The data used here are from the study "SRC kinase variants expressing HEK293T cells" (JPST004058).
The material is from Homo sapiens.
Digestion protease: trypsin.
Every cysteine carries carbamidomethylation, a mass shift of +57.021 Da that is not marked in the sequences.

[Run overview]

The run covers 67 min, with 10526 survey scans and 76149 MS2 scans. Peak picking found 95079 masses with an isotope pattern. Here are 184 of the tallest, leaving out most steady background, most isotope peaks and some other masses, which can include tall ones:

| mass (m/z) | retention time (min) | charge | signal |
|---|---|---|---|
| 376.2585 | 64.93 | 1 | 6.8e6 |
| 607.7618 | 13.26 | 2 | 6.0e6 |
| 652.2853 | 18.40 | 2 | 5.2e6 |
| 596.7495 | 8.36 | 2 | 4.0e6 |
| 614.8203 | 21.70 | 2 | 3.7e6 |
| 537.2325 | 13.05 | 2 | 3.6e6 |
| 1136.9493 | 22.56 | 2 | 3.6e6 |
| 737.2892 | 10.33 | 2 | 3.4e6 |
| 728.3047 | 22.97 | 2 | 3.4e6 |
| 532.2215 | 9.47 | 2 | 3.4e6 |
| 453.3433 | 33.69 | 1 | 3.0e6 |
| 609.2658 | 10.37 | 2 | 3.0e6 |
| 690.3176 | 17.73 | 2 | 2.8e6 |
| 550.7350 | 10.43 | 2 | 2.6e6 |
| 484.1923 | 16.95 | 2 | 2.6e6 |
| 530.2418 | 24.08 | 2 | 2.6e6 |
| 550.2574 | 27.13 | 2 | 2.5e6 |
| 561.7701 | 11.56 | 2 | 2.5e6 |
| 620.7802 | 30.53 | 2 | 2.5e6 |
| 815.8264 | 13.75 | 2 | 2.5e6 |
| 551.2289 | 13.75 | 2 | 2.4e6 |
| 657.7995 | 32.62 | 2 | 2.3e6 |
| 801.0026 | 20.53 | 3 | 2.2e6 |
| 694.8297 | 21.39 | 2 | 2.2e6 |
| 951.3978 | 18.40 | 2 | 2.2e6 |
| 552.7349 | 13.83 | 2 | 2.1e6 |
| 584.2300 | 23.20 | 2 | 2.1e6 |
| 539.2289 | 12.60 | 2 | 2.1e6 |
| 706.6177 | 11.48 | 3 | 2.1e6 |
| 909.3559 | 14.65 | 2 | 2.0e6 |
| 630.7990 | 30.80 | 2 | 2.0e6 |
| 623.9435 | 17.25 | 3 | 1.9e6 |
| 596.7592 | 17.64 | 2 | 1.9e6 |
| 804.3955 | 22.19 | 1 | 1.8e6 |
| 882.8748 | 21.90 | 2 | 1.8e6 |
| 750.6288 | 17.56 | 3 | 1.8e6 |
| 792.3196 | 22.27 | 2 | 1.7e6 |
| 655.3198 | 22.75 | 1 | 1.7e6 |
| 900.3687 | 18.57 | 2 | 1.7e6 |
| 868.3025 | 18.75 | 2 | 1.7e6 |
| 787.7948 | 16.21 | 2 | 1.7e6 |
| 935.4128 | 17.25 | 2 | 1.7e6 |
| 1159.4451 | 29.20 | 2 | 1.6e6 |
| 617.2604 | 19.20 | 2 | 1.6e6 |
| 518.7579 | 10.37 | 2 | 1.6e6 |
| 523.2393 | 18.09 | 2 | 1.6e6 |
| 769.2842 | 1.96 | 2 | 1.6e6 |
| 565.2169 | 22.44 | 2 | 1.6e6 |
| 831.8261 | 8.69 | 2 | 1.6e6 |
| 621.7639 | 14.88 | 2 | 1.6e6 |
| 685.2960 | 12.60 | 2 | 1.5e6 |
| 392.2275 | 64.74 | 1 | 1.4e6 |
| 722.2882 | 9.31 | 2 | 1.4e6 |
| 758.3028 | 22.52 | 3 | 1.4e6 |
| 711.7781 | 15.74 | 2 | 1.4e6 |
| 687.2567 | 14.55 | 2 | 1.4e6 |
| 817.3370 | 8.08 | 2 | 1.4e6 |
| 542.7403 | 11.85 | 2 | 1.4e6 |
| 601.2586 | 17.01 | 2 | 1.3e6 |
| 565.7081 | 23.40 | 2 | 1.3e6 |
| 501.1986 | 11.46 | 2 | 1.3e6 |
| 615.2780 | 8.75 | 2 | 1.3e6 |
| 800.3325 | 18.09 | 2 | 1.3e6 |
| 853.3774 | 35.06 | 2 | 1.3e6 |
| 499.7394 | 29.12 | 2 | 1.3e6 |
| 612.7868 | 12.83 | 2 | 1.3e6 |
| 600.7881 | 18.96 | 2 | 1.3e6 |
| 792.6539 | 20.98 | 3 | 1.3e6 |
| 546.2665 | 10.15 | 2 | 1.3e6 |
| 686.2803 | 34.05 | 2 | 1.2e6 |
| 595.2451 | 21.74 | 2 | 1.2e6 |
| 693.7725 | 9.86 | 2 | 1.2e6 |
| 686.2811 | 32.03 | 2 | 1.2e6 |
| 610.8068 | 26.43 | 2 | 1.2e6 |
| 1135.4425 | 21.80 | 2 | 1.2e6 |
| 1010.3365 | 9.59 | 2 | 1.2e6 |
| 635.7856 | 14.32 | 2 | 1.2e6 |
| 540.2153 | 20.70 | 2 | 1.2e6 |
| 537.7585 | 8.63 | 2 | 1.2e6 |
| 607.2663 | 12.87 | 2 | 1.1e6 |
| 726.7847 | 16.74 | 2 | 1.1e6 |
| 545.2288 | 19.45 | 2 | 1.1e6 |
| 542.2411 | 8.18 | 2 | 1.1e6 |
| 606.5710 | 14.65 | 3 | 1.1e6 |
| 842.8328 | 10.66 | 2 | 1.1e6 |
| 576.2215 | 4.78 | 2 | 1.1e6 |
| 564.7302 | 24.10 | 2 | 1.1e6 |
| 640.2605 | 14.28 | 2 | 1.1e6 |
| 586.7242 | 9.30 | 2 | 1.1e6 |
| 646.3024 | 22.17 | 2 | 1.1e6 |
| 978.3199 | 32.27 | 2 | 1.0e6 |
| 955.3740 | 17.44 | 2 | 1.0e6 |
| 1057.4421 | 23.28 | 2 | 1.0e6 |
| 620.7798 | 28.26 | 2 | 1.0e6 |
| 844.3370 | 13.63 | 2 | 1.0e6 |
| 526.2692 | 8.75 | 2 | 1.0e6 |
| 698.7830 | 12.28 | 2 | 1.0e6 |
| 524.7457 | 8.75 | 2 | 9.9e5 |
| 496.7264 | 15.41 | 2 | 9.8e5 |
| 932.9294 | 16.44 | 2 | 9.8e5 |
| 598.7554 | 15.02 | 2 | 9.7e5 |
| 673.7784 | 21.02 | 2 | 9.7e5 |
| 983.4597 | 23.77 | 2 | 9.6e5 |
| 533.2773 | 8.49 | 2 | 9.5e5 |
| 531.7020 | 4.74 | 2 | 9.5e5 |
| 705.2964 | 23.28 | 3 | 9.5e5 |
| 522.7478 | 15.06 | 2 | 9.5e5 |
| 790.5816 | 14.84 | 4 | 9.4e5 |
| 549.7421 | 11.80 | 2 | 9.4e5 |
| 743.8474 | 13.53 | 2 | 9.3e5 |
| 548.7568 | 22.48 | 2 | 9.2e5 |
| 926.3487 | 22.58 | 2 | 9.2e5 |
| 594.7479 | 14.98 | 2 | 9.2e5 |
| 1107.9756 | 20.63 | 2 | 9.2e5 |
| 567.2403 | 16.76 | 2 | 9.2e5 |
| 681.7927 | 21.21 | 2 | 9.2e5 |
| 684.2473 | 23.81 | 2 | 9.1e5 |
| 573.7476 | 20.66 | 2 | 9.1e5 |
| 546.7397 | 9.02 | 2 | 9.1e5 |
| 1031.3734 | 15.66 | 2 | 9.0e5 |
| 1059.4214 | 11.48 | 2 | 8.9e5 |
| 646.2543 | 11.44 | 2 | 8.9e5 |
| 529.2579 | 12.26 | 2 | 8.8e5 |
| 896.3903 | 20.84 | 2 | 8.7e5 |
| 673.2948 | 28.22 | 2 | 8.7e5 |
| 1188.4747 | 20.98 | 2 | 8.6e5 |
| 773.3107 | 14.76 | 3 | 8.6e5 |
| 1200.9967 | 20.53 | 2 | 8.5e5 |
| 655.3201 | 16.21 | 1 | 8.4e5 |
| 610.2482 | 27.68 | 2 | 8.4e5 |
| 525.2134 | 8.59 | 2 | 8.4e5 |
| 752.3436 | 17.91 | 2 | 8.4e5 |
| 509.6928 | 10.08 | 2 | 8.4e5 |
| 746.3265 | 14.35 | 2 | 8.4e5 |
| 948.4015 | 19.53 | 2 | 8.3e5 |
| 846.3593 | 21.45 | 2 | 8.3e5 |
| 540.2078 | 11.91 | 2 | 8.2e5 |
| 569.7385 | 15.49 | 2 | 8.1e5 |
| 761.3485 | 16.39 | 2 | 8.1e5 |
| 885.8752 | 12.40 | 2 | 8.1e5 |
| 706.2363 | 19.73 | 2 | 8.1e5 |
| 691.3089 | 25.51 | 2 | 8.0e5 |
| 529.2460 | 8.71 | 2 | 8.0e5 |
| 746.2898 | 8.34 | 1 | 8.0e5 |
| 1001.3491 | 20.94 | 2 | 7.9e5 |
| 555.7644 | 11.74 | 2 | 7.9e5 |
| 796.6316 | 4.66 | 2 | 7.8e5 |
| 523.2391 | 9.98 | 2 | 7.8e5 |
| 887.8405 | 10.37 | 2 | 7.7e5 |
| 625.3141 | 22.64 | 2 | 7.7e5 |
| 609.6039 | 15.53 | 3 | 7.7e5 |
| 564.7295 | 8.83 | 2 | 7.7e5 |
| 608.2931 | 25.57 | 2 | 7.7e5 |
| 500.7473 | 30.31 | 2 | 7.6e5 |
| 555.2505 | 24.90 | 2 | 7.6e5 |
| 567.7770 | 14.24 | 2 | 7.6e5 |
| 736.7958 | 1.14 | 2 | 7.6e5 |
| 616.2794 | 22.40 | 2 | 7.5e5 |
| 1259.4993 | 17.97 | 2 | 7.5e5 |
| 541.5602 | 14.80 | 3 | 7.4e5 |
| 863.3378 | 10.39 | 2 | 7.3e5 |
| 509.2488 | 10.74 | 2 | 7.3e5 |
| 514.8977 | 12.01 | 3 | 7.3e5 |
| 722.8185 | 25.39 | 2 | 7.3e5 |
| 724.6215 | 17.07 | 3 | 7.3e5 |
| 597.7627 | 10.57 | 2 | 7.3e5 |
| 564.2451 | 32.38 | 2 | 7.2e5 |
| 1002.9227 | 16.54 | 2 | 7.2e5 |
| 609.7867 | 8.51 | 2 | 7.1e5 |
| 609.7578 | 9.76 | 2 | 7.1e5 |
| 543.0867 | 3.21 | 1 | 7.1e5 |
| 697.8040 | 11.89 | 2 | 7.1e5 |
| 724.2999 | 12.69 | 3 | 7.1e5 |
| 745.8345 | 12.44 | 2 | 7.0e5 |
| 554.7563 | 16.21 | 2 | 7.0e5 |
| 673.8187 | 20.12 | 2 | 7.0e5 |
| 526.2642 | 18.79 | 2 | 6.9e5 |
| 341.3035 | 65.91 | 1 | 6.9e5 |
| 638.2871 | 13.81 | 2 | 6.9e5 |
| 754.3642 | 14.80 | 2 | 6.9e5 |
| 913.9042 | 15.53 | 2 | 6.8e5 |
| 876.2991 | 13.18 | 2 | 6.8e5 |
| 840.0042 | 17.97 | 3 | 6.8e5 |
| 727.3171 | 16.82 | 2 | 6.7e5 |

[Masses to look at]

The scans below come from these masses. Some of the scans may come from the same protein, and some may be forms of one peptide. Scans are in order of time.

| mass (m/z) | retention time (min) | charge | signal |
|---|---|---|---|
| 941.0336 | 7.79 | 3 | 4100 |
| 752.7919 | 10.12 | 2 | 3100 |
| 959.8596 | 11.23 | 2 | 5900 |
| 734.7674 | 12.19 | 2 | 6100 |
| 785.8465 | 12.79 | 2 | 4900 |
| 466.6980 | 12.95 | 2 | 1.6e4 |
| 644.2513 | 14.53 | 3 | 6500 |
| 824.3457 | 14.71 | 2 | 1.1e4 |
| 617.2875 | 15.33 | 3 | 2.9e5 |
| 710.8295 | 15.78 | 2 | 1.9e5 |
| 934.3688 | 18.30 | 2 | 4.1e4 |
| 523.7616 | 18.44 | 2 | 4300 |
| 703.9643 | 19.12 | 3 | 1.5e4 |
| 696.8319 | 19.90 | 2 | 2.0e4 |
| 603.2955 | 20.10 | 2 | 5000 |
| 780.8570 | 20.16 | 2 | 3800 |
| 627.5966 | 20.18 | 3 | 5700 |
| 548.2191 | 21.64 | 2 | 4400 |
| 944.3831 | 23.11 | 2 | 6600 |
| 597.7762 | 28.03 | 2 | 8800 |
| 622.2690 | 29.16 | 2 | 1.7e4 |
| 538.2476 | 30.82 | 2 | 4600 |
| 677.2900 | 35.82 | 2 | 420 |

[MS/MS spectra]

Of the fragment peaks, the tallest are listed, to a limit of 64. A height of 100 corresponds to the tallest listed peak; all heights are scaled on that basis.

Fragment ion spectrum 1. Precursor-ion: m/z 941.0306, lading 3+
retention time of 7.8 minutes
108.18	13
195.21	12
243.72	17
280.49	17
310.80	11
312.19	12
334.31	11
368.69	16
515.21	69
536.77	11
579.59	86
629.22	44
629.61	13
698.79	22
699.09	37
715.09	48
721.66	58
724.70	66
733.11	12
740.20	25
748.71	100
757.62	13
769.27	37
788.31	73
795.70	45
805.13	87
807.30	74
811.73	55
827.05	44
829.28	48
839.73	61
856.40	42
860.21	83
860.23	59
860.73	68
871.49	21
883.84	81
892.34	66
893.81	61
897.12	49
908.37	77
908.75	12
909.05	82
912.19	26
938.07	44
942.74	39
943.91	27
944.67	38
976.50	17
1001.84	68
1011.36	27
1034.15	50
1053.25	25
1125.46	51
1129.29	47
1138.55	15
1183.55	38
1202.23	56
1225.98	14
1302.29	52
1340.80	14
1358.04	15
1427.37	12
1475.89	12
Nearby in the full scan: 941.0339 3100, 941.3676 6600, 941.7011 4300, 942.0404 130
Assignments: no ion series assigned
Possible sequences: unknown

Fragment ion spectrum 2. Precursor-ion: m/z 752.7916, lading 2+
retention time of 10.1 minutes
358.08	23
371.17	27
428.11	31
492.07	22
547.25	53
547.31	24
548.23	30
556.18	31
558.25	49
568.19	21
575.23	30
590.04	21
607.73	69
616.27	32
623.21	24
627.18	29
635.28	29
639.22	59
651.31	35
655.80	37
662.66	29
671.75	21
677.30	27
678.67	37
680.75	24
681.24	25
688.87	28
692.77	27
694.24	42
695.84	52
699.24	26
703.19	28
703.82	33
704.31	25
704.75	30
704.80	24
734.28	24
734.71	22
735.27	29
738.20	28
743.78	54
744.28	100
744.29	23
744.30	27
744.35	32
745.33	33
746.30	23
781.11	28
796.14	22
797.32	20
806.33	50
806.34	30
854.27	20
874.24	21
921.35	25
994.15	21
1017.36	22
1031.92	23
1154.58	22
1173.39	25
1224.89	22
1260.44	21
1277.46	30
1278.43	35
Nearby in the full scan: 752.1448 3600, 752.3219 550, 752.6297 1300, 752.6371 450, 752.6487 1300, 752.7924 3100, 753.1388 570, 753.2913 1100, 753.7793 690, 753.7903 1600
Assignments: 547.25 -> y4 | 806.33 -> y7 | 1277.46 -> y10 | 639.22 -> y10++ | 699.24 -> b5 | 616.27 -> y5-H2O | 1260.44 -> y10-NH3 | 568.19 -> b4-NH3 | 681.24 -> b5-H2O | 854.27 -> b7-NH3 | 743.78 -> precursor-H2O++ | 744.28 -> precursor-NH3++
Possible sequences:
1) QVNY[Phospho]NDGSQEDR	fairly high, 90%

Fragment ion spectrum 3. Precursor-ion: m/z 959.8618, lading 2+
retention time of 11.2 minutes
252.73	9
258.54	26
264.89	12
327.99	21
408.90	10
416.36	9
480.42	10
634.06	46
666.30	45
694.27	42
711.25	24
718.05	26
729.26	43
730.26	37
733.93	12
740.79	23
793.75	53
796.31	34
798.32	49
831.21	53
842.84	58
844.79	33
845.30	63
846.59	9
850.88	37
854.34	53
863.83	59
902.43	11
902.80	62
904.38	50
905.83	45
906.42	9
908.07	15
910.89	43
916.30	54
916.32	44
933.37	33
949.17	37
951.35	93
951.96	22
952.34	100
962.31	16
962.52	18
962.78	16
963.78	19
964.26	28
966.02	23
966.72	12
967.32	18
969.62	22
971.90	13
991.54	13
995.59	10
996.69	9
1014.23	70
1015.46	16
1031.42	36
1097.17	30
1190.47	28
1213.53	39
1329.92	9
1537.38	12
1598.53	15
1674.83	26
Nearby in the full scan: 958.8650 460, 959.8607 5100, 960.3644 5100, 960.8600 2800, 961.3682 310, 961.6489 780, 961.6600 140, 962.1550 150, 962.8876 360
Assignments: 796.31 -> y7 | 933.37 -> y8 | 1190.47 -> y10 | 729.26 -> b6 | 1598.53 -> b13 | 844.79 -> y14-NH3++ | 711.25 -> b6-H2O | 910.89 -> precursor-H3PO4++ | 951.35 -> precursor-NH3++
Possible sequences:
1) VNNASY[Phospho]CPHCGEESSK	fairly high, 90%

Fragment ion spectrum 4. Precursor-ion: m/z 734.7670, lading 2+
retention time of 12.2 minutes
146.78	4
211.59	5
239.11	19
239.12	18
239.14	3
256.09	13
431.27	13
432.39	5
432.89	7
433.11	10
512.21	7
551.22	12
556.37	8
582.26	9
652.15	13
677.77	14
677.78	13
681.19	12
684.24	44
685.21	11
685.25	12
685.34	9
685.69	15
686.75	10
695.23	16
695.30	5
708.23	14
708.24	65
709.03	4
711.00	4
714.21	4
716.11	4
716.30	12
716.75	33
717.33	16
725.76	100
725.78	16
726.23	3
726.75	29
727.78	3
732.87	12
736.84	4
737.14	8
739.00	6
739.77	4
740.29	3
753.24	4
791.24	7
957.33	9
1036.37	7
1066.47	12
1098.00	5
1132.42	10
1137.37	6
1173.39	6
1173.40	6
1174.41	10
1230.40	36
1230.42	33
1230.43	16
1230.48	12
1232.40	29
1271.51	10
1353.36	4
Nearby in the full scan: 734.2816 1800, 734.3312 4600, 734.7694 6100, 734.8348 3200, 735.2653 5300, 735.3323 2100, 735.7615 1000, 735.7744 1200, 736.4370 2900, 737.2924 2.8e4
Assignments: 551.22 -> y4 | 957.33 -> y6 | 1173.39 -> y8 | 1230.42 -> y9 | 684.24 -> y10++ | 239.11 -> b2 | 512.21 -> b5 | 725.76 -> precursor-H2O++
Possible sequences:
1) THGSEYY[Phospho]ECSR	low, 55%
2) THGSEY[Phospho]YECSR	low, 45%
Too few site-determining ions to place the modification firmly.

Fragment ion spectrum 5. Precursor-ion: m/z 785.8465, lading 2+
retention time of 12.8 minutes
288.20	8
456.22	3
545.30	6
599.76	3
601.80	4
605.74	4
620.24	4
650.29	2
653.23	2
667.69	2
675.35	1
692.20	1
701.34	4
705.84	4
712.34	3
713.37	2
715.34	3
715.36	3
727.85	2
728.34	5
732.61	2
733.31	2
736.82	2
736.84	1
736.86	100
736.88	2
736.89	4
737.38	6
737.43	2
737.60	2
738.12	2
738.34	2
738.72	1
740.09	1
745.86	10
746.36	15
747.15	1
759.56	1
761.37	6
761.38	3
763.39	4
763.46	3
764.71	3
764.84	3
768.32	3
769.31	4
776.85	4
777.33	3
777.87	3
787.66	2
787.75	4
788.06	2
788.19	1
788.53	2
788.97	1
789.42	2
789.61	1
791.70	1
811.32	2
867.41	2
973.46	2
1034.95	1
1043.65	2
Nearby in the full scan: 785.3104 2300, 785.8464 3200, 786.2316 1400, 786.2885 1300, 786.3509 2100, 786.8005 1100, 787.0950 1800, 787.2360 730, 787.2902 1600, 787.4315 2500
Assignments: 288.20 -> y2 | 545.30 -> y4 | 761.38 -> y6 | 599.76 -> y9++ | 650.29 -> y10++ | 701.34 -> y12-H3PO4++ | 712.34 -> b7-H3PO4 | 736.86 -> precursor-H3PO4++ | 776.85 -> precursor-H2O++ | 777.33 -> precursor-NH3++
Possible sequences:
1) AAETRNS[Phospho]SEQELR	fairly high, 85%
2) AAET[Phospho]RNSSEQELR	very low, 5%
Too few site-determining ions to place the modification firmly.

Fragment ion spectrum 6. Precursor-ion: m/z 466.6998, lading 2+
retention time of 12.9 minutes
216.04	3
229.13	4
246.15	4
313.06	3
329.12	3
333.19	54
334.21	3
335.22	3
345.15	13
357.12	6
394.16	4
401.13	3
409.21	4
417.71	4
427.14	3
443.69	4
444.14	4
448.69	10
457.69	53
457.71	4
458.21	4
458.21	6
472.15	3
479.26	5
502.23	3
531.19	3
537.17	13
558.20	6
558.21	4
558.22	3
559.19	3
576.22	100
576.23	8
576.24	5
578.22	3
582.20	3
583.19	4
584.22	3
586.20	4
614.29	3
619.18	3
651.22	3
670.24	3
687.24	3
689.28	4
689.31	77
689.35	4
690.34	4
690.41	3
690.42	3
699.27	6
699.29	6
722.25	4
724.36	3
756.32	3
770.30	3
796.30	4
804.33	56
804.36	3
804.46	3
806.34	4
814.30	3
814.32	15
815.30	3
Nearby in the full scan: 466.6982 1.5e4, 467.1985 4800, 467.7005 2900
Assignments: 333.19 -> y3 | 576.22 -> y4 | 689.31 -> y5 | 345.15 -> y5++ | 804.33 -> y6 | 687.24 -> b5 | 229.13 -> y2-NH3 | 558.20 -> y4-H2O | 559.19 -> y4-NH3 | 417.71 -> precursor-H3PO4++ | 457.69 -> precursor-H2O++ | 329.12 -> internal-LY[Phospho]-CO | 357.12 -> internal-LY[Phospho] | 472.15 -> internal-DLY[Phospho]
Possible sequences:
1) QDLY[Phospho]SAR	high, 99%

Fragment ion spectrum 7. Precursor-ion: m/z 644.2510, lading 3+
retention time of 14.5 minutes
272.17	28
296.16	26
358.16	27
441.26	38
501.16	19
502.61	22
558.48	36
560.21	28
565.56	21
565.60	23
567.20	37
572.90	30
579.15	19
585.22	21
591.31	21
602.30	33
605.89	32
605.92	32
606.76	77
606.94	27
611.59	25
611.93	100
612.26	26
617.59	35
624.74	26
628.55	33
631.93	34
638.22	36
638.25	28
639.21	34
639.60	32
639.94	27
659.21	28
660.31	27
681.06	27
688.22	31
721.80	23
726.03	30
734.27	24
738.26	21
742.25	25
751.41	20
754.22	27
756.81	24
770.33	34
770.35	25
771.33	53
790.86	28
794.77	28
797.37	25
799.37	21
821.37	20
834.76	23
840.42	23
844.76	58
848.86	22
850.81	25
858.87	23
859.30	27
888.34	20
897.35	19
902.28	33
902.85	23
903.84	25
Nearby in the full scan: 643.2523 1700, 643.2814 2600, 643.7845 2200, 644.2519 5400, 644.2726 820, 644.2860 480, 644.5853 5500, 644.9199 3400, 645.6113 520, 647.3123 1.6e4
Assignments: 272.17 -> y2 | 606.76 -> y9++ | 721.80 -> y11++ | 770.33 -> y12++ | 897.35 -> y14++ | 560.21 -> b9++ | 624.74 -> b10++ | 888.34 -> y14-H2O++ | 611.59 -> precursor-H3PO4+++ | 638.25 -> precursor-H2O+++
Possible sequences:
1) HS[Phospho]SPTEERDEPAY[Phospho]PR	low, 55%
2) HSS[Phospho]PTEERDEPAY[Phospho]PR	low, 40%
Too few site-determining ions to place the modification firmly.

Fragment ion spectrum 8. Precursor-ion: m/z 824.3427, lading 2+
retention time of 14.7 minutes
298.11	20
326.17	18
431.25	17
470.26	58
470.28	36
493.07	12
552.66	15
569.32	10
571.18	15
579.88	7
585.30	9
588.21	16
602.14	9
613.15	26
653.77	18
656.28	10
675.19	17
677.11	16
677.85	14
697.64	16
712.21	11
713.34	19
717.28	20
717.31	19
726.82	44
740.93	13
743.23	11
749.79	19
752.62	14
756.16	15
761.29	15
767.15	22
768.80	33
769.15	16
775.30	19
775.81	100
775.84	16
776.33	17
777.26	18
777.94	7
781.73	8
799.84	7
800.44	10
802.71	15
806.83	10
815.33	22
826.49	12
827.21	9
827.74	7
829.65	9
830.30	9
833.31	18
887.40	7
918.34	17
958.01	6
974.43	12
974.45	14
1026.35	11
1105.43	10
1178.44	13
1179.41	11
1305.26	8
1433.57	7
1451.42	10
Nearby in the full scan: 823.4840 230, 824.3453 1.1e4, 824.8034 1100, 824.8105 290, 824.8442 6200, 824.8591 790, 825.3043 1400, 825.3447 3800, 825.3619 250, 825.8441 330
Assignments: 470.26 -> y4 | 585.30 -> y5 | 713.34 -> y6 | 887.40 -> y8 | 974.45 -> y9 | 1433.57 -> y12 | 717.28 -> y12++ | 761.29 -> b6 | 1178.44 -> b10 | 326.17 -> b3-H2O | 830.30 -> b7-H2O | 815.33 -> precursor-H2O++
Possible sequences:
1) LTESY[Phospho]SSSQDPPEK	medium, 65%
2) LTES[Phospho]YSSSQDPPEK	very low, 5%
Too few site-determining ions to place the modification firmly.

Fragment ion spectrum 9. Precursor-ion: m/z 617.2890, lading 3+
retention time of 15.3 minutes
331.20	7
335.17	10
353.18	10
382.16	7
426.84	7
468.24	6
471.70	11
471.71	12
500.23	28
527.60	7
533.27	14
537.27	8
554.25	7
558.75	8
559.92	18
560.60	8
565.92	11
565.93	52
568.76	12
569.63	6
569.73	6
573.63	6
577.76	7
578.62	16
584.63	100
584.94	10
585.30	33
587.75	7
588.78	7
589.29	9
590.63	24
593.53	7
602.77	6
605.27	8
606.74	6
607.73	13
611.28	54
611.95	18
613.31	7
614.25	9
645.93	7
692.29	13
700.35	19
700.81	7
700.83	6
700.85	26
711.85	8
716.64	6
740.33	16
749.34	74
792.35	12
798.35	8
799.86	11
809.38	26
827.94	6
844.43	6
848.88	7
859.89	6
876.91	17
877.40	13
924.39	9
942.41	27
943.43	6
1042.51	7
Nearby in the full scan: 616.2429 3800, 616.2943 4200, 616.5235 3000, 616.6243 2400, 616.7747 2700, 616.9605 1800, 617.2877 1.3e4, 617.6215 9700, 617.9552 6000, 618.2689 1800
Assignments: 331.20 -> y3 | 798.35 -> y7 | 942.41 -> y9 | 471.71 -> y9++ | 700.81 -> y14++ | 749.34 -> y15++ | 799.86 -> y16++ | 565.93 -> y17+++ | 876.91 -> y18++ | 584.94 -> y18+++ | 353.18 -> b4 | 537.27 -> b6 | 809.38 -> b9 | 844.43 -> y9-H3PO4 | 924.39 -> y9-H2O | 692.29 -> y14-NH3++ | 700.35 -> y15-H3PO4++ | 740.33 -> y15-H2O++ | 335.17 -> b4-H2O | 792.35 -> b9-NH3 | 584.63 -> precursor-H3PO4+++ | 611.28 -> precursor-H2O+++ | 700.85 -> y15-H3PO4++ isotope
Possible sequences:
1) PGPTPSGTNVGSSGRS[Phospho]PSK	medium, 80%
2) PGPTPSGTNVGSS[Phospho]GRSPSK	very low, 10%
3) PGPTPSGTNVGSSGRSPS[Phospho]K	very low, 5%
Too few site-determining ions to place the modification firmly.

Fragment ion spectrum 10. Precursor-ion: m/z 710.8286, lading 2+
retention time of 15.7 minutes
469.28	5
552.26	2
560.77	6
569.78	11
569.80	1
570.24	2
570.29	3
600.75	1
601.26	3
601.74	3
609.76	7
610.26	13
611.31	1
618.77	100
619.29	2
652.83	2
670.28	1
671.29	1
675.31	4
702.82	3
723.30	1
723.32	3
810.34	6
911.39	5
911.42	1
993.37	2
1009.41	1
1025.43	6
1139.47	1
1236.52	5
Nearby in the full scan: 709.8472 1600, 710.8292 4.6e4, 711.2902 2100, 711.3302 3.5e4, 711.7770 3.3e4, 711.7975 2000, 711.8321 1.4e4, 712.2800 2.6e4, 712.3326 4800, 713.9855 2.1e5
Assignments: 469.28 -> y4 | 723.30 -> y6 | 810.34 -> y7 | 911.39 -> y8 | 1025.43 -> y9 | 1139.47 -> y10 | 570.24 -> y10++ | 1236.52 -> y11 | 618.77 -> y11++ | 675.31 -> y12++ | 611.31 -> b6 | 569.78 -> y11-H3PO4++ | 609.76 -> y11-H2O++ | 610.26 -> y11-NH3++ | 601.26 -> internal-PNNTSS
Possible sequences:
1) ALPNNTSSS[Phospho]PQPK	medium, 75%
2) ALPNNTSS[Phospho]SPQPK	very low, 20%
Too few site-determining ions to place the modification firmly.

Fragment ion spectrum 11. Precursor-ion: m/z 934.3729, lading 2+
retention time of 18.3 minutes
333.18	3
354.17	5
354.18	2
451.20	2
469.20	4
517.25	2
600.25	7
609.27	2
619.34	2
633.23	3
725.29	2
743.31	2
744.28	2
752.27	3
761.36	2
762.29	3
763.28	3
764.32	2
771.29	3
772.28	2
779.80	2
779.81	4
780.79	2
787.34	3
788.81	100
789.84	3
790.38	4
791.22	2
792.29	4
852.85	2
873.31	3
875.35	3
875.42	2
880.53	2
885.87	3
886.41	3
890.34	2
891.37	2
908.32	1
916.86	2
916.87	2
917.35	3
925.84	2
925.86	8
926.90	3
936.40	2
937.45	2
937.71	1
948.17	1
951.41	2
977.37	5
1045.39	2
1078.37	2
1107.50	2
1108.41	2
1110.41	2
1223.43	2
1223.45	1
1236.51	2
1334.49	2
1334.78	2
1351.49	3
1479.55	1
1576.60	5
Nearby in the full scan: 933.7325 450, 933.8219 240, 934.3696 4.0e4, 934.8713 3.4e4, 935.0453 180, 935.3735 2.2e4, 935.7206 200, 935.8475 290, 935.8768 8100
Assignments: 333.18 -> y3 | 633.23 -> y5 | 762.29 -> y6 | 890.34 -> y7 | 977.37 -> y8 | 1108.41 -> y9 | 1223.43 -> y10 | 1351.49 -> y11 | 1479.55 -> y12 | 1576.60 -> y13 | 788.81 -> y13++ | 852.85 -> y14++ | 517.25 -> b4 | 891.37 -> b7 | 744.28 -> y6-H2O | 873.31 -> y7-NH3 | 1334.49 -> y11-NH3 | 779.80 -> y13-H2O++ | 743.31 -> b6-NH3 | 925.86 -> precursor-NH3++ | 354.17 -> internal-QPQ | 469.20 -> internal-PQQD | 600.25 -> internal-PQQDM
Possible sequences:
1) YQPQQDMSQEGY[Phospho]GTR	high, 99%

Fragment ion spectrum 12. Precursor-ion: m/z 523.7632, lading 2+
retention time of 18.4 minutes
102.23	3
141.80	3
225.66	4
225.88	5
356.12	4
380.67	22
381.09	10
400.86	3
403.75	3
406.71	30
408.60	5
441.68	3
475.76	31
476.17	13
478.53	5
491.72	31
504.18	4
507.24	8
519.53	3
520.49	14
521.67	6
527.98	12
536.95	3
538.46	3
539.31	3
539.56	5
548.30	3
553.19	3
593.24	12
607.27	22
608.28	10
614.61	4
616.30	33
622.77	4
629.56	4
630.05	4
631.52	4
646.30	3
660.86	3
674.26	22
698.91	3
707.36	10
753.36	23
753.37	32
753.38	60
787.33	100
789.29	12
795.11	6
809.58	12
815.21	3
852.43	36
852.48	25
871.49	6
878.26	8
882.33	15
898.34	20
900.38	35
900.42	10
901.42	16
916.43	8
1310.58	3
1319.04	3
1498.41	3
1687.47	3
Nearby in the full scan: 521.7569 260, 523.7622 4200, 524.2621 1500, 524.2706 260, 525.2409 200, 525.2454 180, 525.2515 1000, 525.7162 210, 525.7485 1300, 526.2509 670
Assignments: 616.30 -> y4 | 753.37 -> y5 | 852.43 -> y6 | 787.33 -> b6 | 593.24 -> internal-VHY[Phospho]L
Possible sequences:
1) GHVHY[Phospho]LIK	medium, 65%

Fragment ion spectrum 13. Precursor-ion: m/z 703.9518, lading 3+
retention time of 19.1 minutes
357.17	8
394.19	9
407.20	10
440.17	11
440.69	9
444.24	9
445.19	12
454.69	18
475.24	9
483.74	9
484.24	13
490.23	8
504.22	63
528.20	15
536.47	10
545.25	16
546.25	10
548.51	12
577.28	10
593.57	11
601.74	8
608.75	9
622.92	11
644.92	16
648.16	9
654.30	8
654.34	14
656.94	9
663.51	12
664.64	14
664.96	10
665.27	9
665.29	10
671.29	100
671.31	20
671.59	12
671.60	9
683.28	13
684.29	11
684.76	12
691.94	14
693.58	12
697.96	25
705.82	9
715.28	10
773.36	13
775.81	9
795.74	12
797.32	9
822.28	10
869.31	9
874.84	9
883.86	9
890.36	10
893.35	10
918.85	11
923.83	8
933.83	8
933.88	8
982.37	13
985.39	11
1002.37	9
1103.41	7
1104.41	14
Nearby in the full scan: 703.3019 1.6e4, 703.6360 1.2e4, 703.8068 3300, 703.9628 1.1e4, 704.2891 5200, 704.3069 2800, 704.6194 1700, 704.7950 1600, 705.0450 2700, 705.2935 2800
Assignments: 577.28 -> y5 | 1002.37 -> y8 | 1103.41 -> y9 | 601.74 -> y10++ | 593.57 -> y15+++ | 454.69 -> b8++ | 504.22 -> b9++ | 982.37 -> b17++ | 444.24 -> y4-H2O | 890.36 -> b8-H2O | 775.81 -> b14-H3PO4++ | 883.86 -> b16-H3PO4++ | 923.83 -> b16-H2O++ | 671.29 -> precursor-H3PO4+++ | 440.17 -> internal-HMNG
Possible sequences:
1) [Acetyl]-TTSHMNGHVTEES[Phospho]DSEVK	fairly high, 85%

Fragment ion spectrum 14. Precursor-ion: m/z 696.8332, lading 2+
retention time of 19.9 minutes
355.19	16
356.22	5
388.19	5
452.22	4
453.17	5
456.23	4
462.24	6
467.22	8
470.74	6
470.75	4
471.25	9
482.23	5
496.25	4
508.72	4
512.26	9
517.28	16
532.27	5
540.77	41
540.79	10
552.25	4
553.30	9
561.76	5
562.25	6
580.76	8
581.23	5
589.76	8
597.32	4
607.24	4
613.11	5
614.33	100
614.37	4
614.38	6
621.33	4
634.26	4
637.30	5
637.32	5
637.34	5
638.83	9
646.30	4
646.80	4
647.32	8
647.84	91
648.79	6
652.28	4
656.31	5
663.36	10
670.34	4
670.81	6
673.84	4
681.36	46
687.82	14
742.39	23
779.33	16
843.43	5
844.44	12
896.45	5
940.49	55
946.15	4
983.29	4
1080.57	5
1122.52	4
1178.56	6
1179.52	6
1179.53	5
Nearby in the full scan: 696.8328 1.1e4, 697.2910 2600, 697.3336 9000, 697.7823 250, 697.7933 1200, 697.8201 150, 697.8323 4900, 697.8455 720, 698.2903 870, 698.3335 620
Assignments: 517.28 -> y5 | 614.33 -> y6 | 742.39 -> y7 | 843.43 -> y8 | 940.49 -> y9 | 470.74 -> y9++ | 589.76 -> y11++ | 646.30 -> y12++ | 453.17 -> b4 | 779.33 -> b7 | 462.24 -> y9-NH3++ | 512.26 -> y10-H3PO4++ | 552.25 -> y10-H2O++ | 540.77 -> y11-H3PO4++ | 580.76 -> y11-H2O++ | 597.32 -> y12-H3PO4++ | 637.30 -> y12-H2O++ | 355.19 -> b4-H3PO4 | 553.30 -> b6-H3PO4 | 681.36 -> b7-H3PO4 | 647.84 -> precursor-H3PO4++ | 687.82 -> precursor-H2O++ | 646.80 -> y12++ isotope
Possible sequences:
1) TLGT[Phospho]PTQPGSTPR	high, 99%

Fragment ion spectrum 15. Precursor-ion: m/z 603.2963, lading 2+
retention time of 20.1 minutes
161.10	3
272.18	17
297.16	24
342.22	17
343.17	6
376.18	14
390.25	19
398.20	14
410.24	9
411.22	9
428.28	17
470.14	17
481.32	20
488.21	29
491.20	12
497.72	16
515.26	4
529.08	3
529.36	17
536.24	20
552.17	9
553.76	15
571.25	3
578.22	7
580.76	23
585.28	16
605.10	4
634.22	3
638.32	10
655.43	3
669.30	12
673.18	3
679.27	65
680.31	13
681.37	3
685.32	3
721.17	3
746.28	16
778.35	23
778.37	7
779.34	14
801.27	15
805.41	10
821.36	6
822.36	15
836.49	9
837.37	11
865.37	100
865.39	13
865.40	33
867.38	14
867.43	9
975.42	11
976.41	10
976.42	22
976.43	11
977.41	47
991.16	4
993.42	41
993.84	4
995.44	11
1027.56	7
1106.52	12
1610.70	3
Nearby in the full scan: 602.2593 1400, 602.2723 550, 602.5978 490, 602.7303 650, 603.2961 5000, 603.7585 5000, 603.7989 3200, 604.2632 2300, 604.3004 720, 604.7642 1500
Assignments: 491.20 -> y3 | 578.22 -> y4 | 679.27 -> y5 | 778.35 -> y6 | 865.37 -> y7 | 993.42 -> y8 | 1106.52 -> y9 | 553.76 -> y9++ | 975.42 -> y8-H2O | 976.41 -> y8-NH3 | 488.21 -> y8-H2O++ | 410.24 -> b4-H2O | 411.22 -> b4-NH3
Possible sequences:
1) VIQSVTSY[Phospho]TK	high, 99%

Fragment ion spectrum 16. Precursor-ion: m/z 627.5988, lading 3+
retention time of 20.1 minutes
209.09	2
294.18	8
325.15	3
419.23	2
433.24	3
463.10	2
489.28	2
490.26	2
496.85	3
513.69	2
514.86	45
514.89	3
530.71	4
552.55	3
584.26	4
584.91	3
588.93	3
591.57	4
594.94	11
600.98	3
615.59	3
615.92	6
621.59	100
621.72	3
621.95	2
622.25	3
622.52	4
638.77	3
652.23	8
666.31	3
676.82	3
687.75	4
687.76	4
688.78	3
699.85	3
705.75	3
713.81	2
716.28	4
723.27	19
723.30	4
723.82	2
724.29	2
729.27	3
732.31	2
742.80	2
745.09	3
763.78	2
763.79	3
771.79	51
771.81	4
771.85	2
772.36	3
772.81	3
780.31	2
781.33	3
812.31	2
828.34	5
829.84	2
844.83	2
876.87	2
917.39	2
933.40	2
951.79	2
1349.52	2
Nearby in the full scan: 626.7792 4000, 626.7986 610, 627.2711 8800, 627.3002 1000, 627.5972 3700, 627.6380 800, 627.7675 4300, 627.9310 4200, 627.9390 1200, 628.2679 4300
Assignments: 530.71 -> y7++ | 652.23 -> y8++ | 687.75 -> y9++ | 723.27 -> y10++ | 771.79 -> y11++ | 514.86 -> y11+++ | 828.34 -> y12++ | 876.87 -> y13++ | 584.91 -> y13+++ | 209.09 -> b2-NH3 | 419.23 -> b4-NH3 | 489.28 -> b5-H2O | 490.26 -> b5-NH3 | 917.39 -> b8-H2O | 716.28 -> b11-H2O++ | 780.31 -> b12-H2O++ | 844.83 -> b13-H2O++ | 594.94 -> precursor-H3PO4+++ | 621.59 -> precursor-H2O+++
Possible sequences:
1) QPIPAAY[Phospho]NRY[Phospho]DQER	high, 99%

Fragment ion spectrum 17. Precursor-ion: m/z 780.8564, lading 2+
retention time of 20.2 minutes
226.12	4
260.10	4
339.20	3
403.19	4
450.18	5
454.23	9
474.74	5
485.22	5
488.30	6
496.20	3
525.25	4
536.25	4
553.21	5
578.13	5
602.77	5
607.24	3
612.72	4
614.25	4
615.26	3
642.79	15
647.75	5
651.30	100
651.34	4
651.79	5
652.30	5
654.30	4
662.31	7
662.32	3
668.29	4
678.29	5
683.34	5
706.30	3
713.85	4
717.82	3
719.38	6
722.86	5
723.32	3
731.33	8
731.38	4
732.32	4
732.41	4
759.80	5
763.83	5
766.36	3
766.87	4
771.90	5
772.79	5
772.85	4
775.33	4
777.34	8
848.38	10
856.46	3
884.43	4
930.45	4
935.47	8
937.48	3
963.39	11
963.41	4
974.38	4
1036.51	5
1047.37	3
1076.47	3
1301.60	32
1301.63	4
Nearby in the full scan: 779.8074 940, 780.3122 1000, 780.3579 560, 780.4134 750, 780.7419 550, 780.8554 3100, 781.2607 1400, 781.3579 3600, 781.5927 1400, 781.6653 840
Assignments: 662.31 -> y6 | 777.34 -> y7 | 848.38 -> y8 | 963.39 -> y9 | 1076.47 -> y10 | 602.77 -> y11++ | 1301.60 -> y12 | 651.30 -> y12++ | 731.33 -> y13++ | 260.10 -> b2 | 485.22 -> b4 | 642.79 -> y12-NH3++ | 766.36 -> b7-H2O | 339.20 -> internal-PQI | 454.23 -> internal-PQID
Possible sequences:
1) VCPQIDADNATDNK	high, 99%

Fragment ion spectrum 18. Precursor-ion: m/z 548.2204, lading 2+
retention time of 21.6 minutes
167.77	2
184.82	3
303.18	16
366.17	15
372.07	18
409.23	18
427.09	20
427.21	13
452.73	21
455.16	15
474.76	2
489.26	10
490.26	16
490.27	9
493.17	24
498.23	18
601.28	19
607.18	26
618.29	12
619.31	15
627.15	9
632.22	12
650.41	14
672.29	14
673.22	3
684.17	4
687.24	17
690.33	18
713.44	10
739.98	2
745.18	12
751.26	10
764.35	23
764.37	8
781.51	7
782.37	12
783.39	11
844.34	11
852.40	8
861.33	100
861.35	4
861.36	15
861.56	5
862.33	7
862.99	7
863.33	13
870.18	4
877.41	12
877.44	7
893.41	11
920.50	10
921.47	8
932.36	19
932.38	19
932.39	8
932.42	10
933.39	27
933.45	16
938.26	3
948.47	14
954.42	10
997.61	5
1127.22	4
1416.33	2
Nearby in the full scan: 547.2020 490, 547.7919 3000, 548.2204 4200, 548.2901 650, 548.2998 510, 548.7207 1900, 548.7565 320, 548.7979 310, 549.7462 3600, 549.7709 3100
Assignments: 303.18 -> y2 | 489.26 -> y3 | 618.29 -> y4 | 861.33 -> y5 | 932.36 -> y6 | 607.18 -> b4 | 601.28 -> y4-NH3
Possible sequences:
1) YAY[Phospho]EWQR	high, 99%

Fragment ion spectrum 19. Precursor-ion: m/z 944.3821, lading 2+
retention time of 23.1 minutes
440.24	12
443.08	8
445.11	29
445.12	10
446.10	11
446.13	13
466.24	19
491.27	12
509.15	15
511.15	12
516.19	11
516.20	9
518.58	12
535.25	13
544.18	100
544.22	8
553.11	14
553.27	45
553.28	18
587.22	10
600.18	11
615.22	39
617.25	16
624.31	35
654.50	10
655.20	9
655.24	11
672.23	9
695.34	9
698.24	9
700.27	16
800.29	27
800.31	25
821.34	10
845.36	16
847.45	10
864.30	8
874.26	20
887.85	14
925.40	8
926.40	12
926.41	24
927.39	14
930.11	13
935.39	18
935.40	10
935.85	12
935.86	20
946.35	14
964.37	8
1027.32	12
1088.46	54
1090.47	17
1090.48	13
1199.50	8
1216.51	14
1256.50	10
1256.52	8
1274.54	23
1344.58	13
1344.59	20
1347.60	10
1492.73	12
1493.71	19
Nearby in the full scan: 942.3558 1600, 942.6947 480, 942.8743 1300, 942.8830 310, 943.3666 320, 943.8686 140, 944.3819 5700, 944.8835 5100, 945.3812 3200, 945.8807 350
Assignments: 466.24 -> y3 | 553.27 -> y4 | 624.31 -> y5 | 695.34 -> y6 | 925.40 -> y8 | 1088.46 -> y9 | 1216.51 -> y10 | 1344.58 -> y12 | 445.11 -> b3 | 544.18 -> b4 | 615.22 -> b5 | 672.23 -> b6 | 800.29 -> b7 | 1199.50 -> y10-NH3 | 1256.52 -> y11-NH3 | 655.20 -> b6-NH3 | 946.35 -> b8-NH3 | 516.19 -> a4 | 587.22 -> a5 | 935.39 -> precursor-H2O++ | 935.86 -> precursor-NH3++
Possible sequences:
1) NSY[Phospho]VAGQYDDAASYQR	high, 99%

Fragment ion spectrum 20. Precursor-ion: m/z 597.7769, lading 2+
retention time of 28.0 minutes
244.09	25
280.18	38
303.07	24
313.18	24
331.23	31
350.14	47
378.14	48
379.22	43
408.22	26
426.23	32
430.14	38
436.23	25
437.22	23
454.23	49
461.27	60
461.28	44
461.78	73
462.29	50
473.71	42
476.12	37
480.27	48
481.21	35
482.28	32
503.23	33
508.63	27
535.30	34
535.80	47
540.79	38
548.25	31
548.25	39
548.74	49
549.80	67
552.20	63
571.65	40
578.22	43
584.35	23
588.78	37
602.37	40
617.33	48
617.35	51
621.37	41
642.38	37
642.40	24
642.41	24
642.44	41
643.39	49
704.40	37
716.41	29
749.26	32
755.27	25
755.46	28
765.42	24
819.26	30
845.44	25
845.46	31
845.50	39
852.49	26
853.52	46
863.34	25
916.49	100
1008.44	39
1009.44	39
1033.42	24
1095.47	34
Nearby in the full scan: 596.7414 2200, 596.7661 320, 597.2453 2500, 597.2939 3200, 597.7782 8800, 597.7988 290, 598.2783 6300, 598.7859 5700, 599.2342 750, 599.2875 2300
Assignments: 602.37 -> y5 | 765.42 -> y6 | 1008.44 -> y7 | 1095.47 -> y8 | 548.25 -> y8++ | 430.14 -> b3 | 584.35 -> y5-H2O | 819.26 -> b6-NH3 | 588.78 -> precursor-H2O++
Possible sequences:
1) VSY[Phospho]YENVIK	fairly high, 85%

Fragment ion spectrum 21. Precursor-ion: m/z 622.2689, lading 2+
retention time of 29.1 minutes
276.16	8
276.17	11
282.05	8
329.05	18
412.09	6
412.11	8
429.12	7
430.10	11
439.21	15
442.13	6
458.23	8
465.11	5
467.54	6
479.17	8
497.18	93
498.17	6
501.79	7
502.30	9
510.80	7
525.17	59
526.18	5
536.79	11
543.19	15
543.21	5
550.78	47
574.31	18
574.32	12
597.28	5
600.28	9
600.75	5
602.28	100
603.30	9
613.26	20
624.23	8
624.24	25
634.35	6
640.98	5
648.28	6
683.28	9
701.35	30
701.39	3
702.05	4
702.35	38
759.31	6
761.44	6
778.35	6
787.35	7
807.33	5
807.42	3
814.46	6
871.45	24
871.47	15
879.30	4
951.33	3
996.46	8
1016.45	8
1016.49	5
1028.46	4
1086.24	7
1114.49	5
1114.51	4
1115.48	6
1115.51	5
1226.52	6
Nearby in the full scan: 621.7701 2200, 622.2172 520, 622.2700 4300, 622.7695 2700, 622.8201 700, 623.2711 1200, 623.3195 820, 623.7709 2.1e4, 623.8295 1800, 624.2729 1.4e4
Assignments: 439.21 -> y3 | 602.28 -> y4 | 701.35 -> y5 | 871.45 -> y7 | 1114.49 -> y8 | 430.10 -> b3 | 543.19 -> b4 | 412.09 -> b3-H2O | 525.17 -> b4-H2O | 624.24 -> b5-H2O | 613.26 -> precursor-H2O++ | 1115.48 -> y8 isotope
Possible sequences:
1) EY[Phospho]GIVYYEK	high, 99%

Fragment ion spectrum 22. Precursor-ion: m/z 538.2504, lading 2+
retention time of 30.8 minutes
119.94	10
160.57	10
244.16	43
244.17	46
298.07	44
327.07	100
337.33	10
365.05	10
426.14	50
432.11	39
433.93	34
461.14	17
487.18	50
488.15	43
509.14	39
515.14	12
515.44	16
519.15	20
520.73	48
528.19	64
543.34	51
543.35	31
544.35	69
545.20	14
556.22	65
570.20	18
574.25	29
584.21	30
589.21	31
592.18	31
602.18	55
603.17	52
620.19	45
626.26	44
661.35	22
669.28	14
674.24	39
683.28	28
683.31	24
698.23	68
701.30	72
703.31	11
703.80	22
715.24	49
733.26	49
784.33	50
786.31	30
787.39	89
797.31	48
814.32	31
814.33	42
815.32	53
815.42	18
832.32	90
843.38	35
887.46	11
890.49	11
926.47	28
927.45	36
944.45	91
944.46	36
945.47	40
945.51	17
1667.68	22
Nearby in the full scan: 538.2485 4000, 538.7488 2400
Assignments: 244.17 -> y2 | 543.35 -> y5 | 944.45 -> y8 | 733.26 -> b6 | 515.14 -> b4-H2O | 715.24 -> b6-H2O | 814.32 -> b7-H2O
Possible sequences:
1) MGTY[Phospho]SLVPK	fairly high, 95%

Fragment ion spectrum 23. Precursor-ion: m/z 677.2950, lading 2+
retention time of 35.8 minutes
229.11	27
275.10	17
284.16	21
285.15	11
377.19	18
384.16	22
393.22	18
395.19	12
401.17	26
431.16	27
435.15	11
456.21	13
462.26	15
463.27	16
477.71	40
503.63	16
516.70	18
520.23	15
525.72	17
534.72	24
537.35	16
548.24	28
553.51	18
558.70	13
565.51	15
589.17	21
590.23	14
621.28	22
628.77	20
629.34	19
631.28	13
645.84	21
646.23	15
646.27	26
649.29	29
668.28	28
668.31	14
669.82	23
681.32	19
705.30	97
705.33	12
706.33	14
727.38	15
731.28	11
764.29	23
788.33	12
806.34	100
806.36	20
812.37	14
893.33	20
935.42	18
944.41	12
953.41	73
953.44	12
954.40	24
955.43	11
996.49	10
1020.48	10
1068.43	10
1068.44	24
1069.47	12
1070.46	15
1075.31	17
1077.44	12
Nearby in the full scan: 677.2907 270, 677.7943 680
Assignments: 462.26 -> y4 | 705.30 -> y5 | 806.34 -> y6 | 953.41 -> y7 | 1068.44 -> y8 | 534.72 -> y8++ | 401.17 -> b4 | 548.24 -> b5 | 649.29 -> b6 | 788.33 -> y6-H2O | 935.42 -> y7-H2O | 525.72 -> y8-H2O++ | 631.28 -> b6-H2O | 621.28 -> a6 | 668.28 -> precursor-H2O++
Possible sequences:
1) GDLDFTY[Phospho]VTSR	high, 99%

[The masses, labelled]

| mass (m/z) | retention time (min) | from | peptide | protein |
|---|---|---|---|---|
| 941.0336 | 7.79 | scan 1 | not assigned | - |
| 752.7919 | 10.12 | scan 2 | QVNY[Phospho]NDGSQEDR | CHD4 |
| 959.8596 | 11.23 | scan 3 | VNNASY[Phospho]CPHCGEESSK | EHMT1 |
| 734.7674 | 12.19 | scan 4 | THGSEYY[Phospho]ECSR (site uncertain) | ARIH2 |
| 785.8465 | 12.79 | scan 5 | AAETRNS[Phospho]SEQELR (site uncertain) | SH3GLB1 |
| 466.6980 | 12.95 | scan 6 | QDLY[Phospho]SAR | SART1 |
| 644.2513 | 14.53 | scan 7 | HS[Phospho]SPTEERDEPAY[Phospho]PR (site uncertain) | MAP3K4 |
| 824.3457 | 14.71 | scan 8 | LTESY[Phospho]SSSQDPPEK (uncertain) | UBA1, if the peptide is right |
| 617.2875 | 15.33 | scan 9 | PGPTPSGTNVGSSGRS[Phospho]PSK (site uncertain) | SEC61B |
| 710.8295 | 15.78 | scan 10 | ALPNNTSSS[Phospho]PQPK (site uncertain) | TP53 |
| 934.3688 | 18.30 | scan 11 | YQPQQDMSQEGY[Phospho]GTR | ARID1B |
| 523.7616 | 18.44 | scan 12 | GHVHY[Phospho]LIK (uncertain) | CHD4, if the peptide is right |
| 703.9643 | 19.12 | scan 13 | [Acetyl]-TTSHMNGHVTEES[Phospho]DSEVK | PALS1 |
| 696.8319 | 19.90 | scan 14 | TLGT[Phospho]PTQPGSTPR | NUP35 |
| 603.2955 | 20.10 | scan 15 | VIQSVTSY[Phospho]TK | DNAJC6 |
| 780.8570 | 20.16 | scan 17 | VCPQIDADNATDNK | KIF21A |
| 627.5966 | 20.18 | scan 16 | QPIPAAY[Phospho]NRY[Phospho]DQER | CDC73 |
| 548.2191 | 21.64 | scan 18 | YAY[Phospho]EWQR | SYNRG |
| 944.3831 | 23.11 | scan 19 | NSY[Phospho]VAGQYDDAASYQR | G6PD |
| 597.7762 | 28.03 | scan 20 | VSY[Phospho]YENVIK | YARS1 |
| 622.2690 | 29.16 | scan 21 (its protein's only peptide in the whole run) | EY[Phospho]GIVYYEK | PIK3C3 (rests on one peptide) |
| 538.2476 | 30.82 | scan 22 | MGTY[Phospho]SLVPK | EHMT1 |
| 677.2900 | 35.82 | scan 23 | GDLDFTY[Phospho]VTSR | DNAJC6 |

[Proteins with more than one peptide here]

- Scans 3 and 22: 2 peptides of Histone-lysine N-methyltransferase EHMT1 (EHMT1, Q9H9B1). These scans cover residues 293-301 and 621-636 of its 1298 residues.
- Scans 15 and 23: 2 peptides of Auxilin (DNAJC6, O75061). These scans cover residues 52-72 of its 913 residues.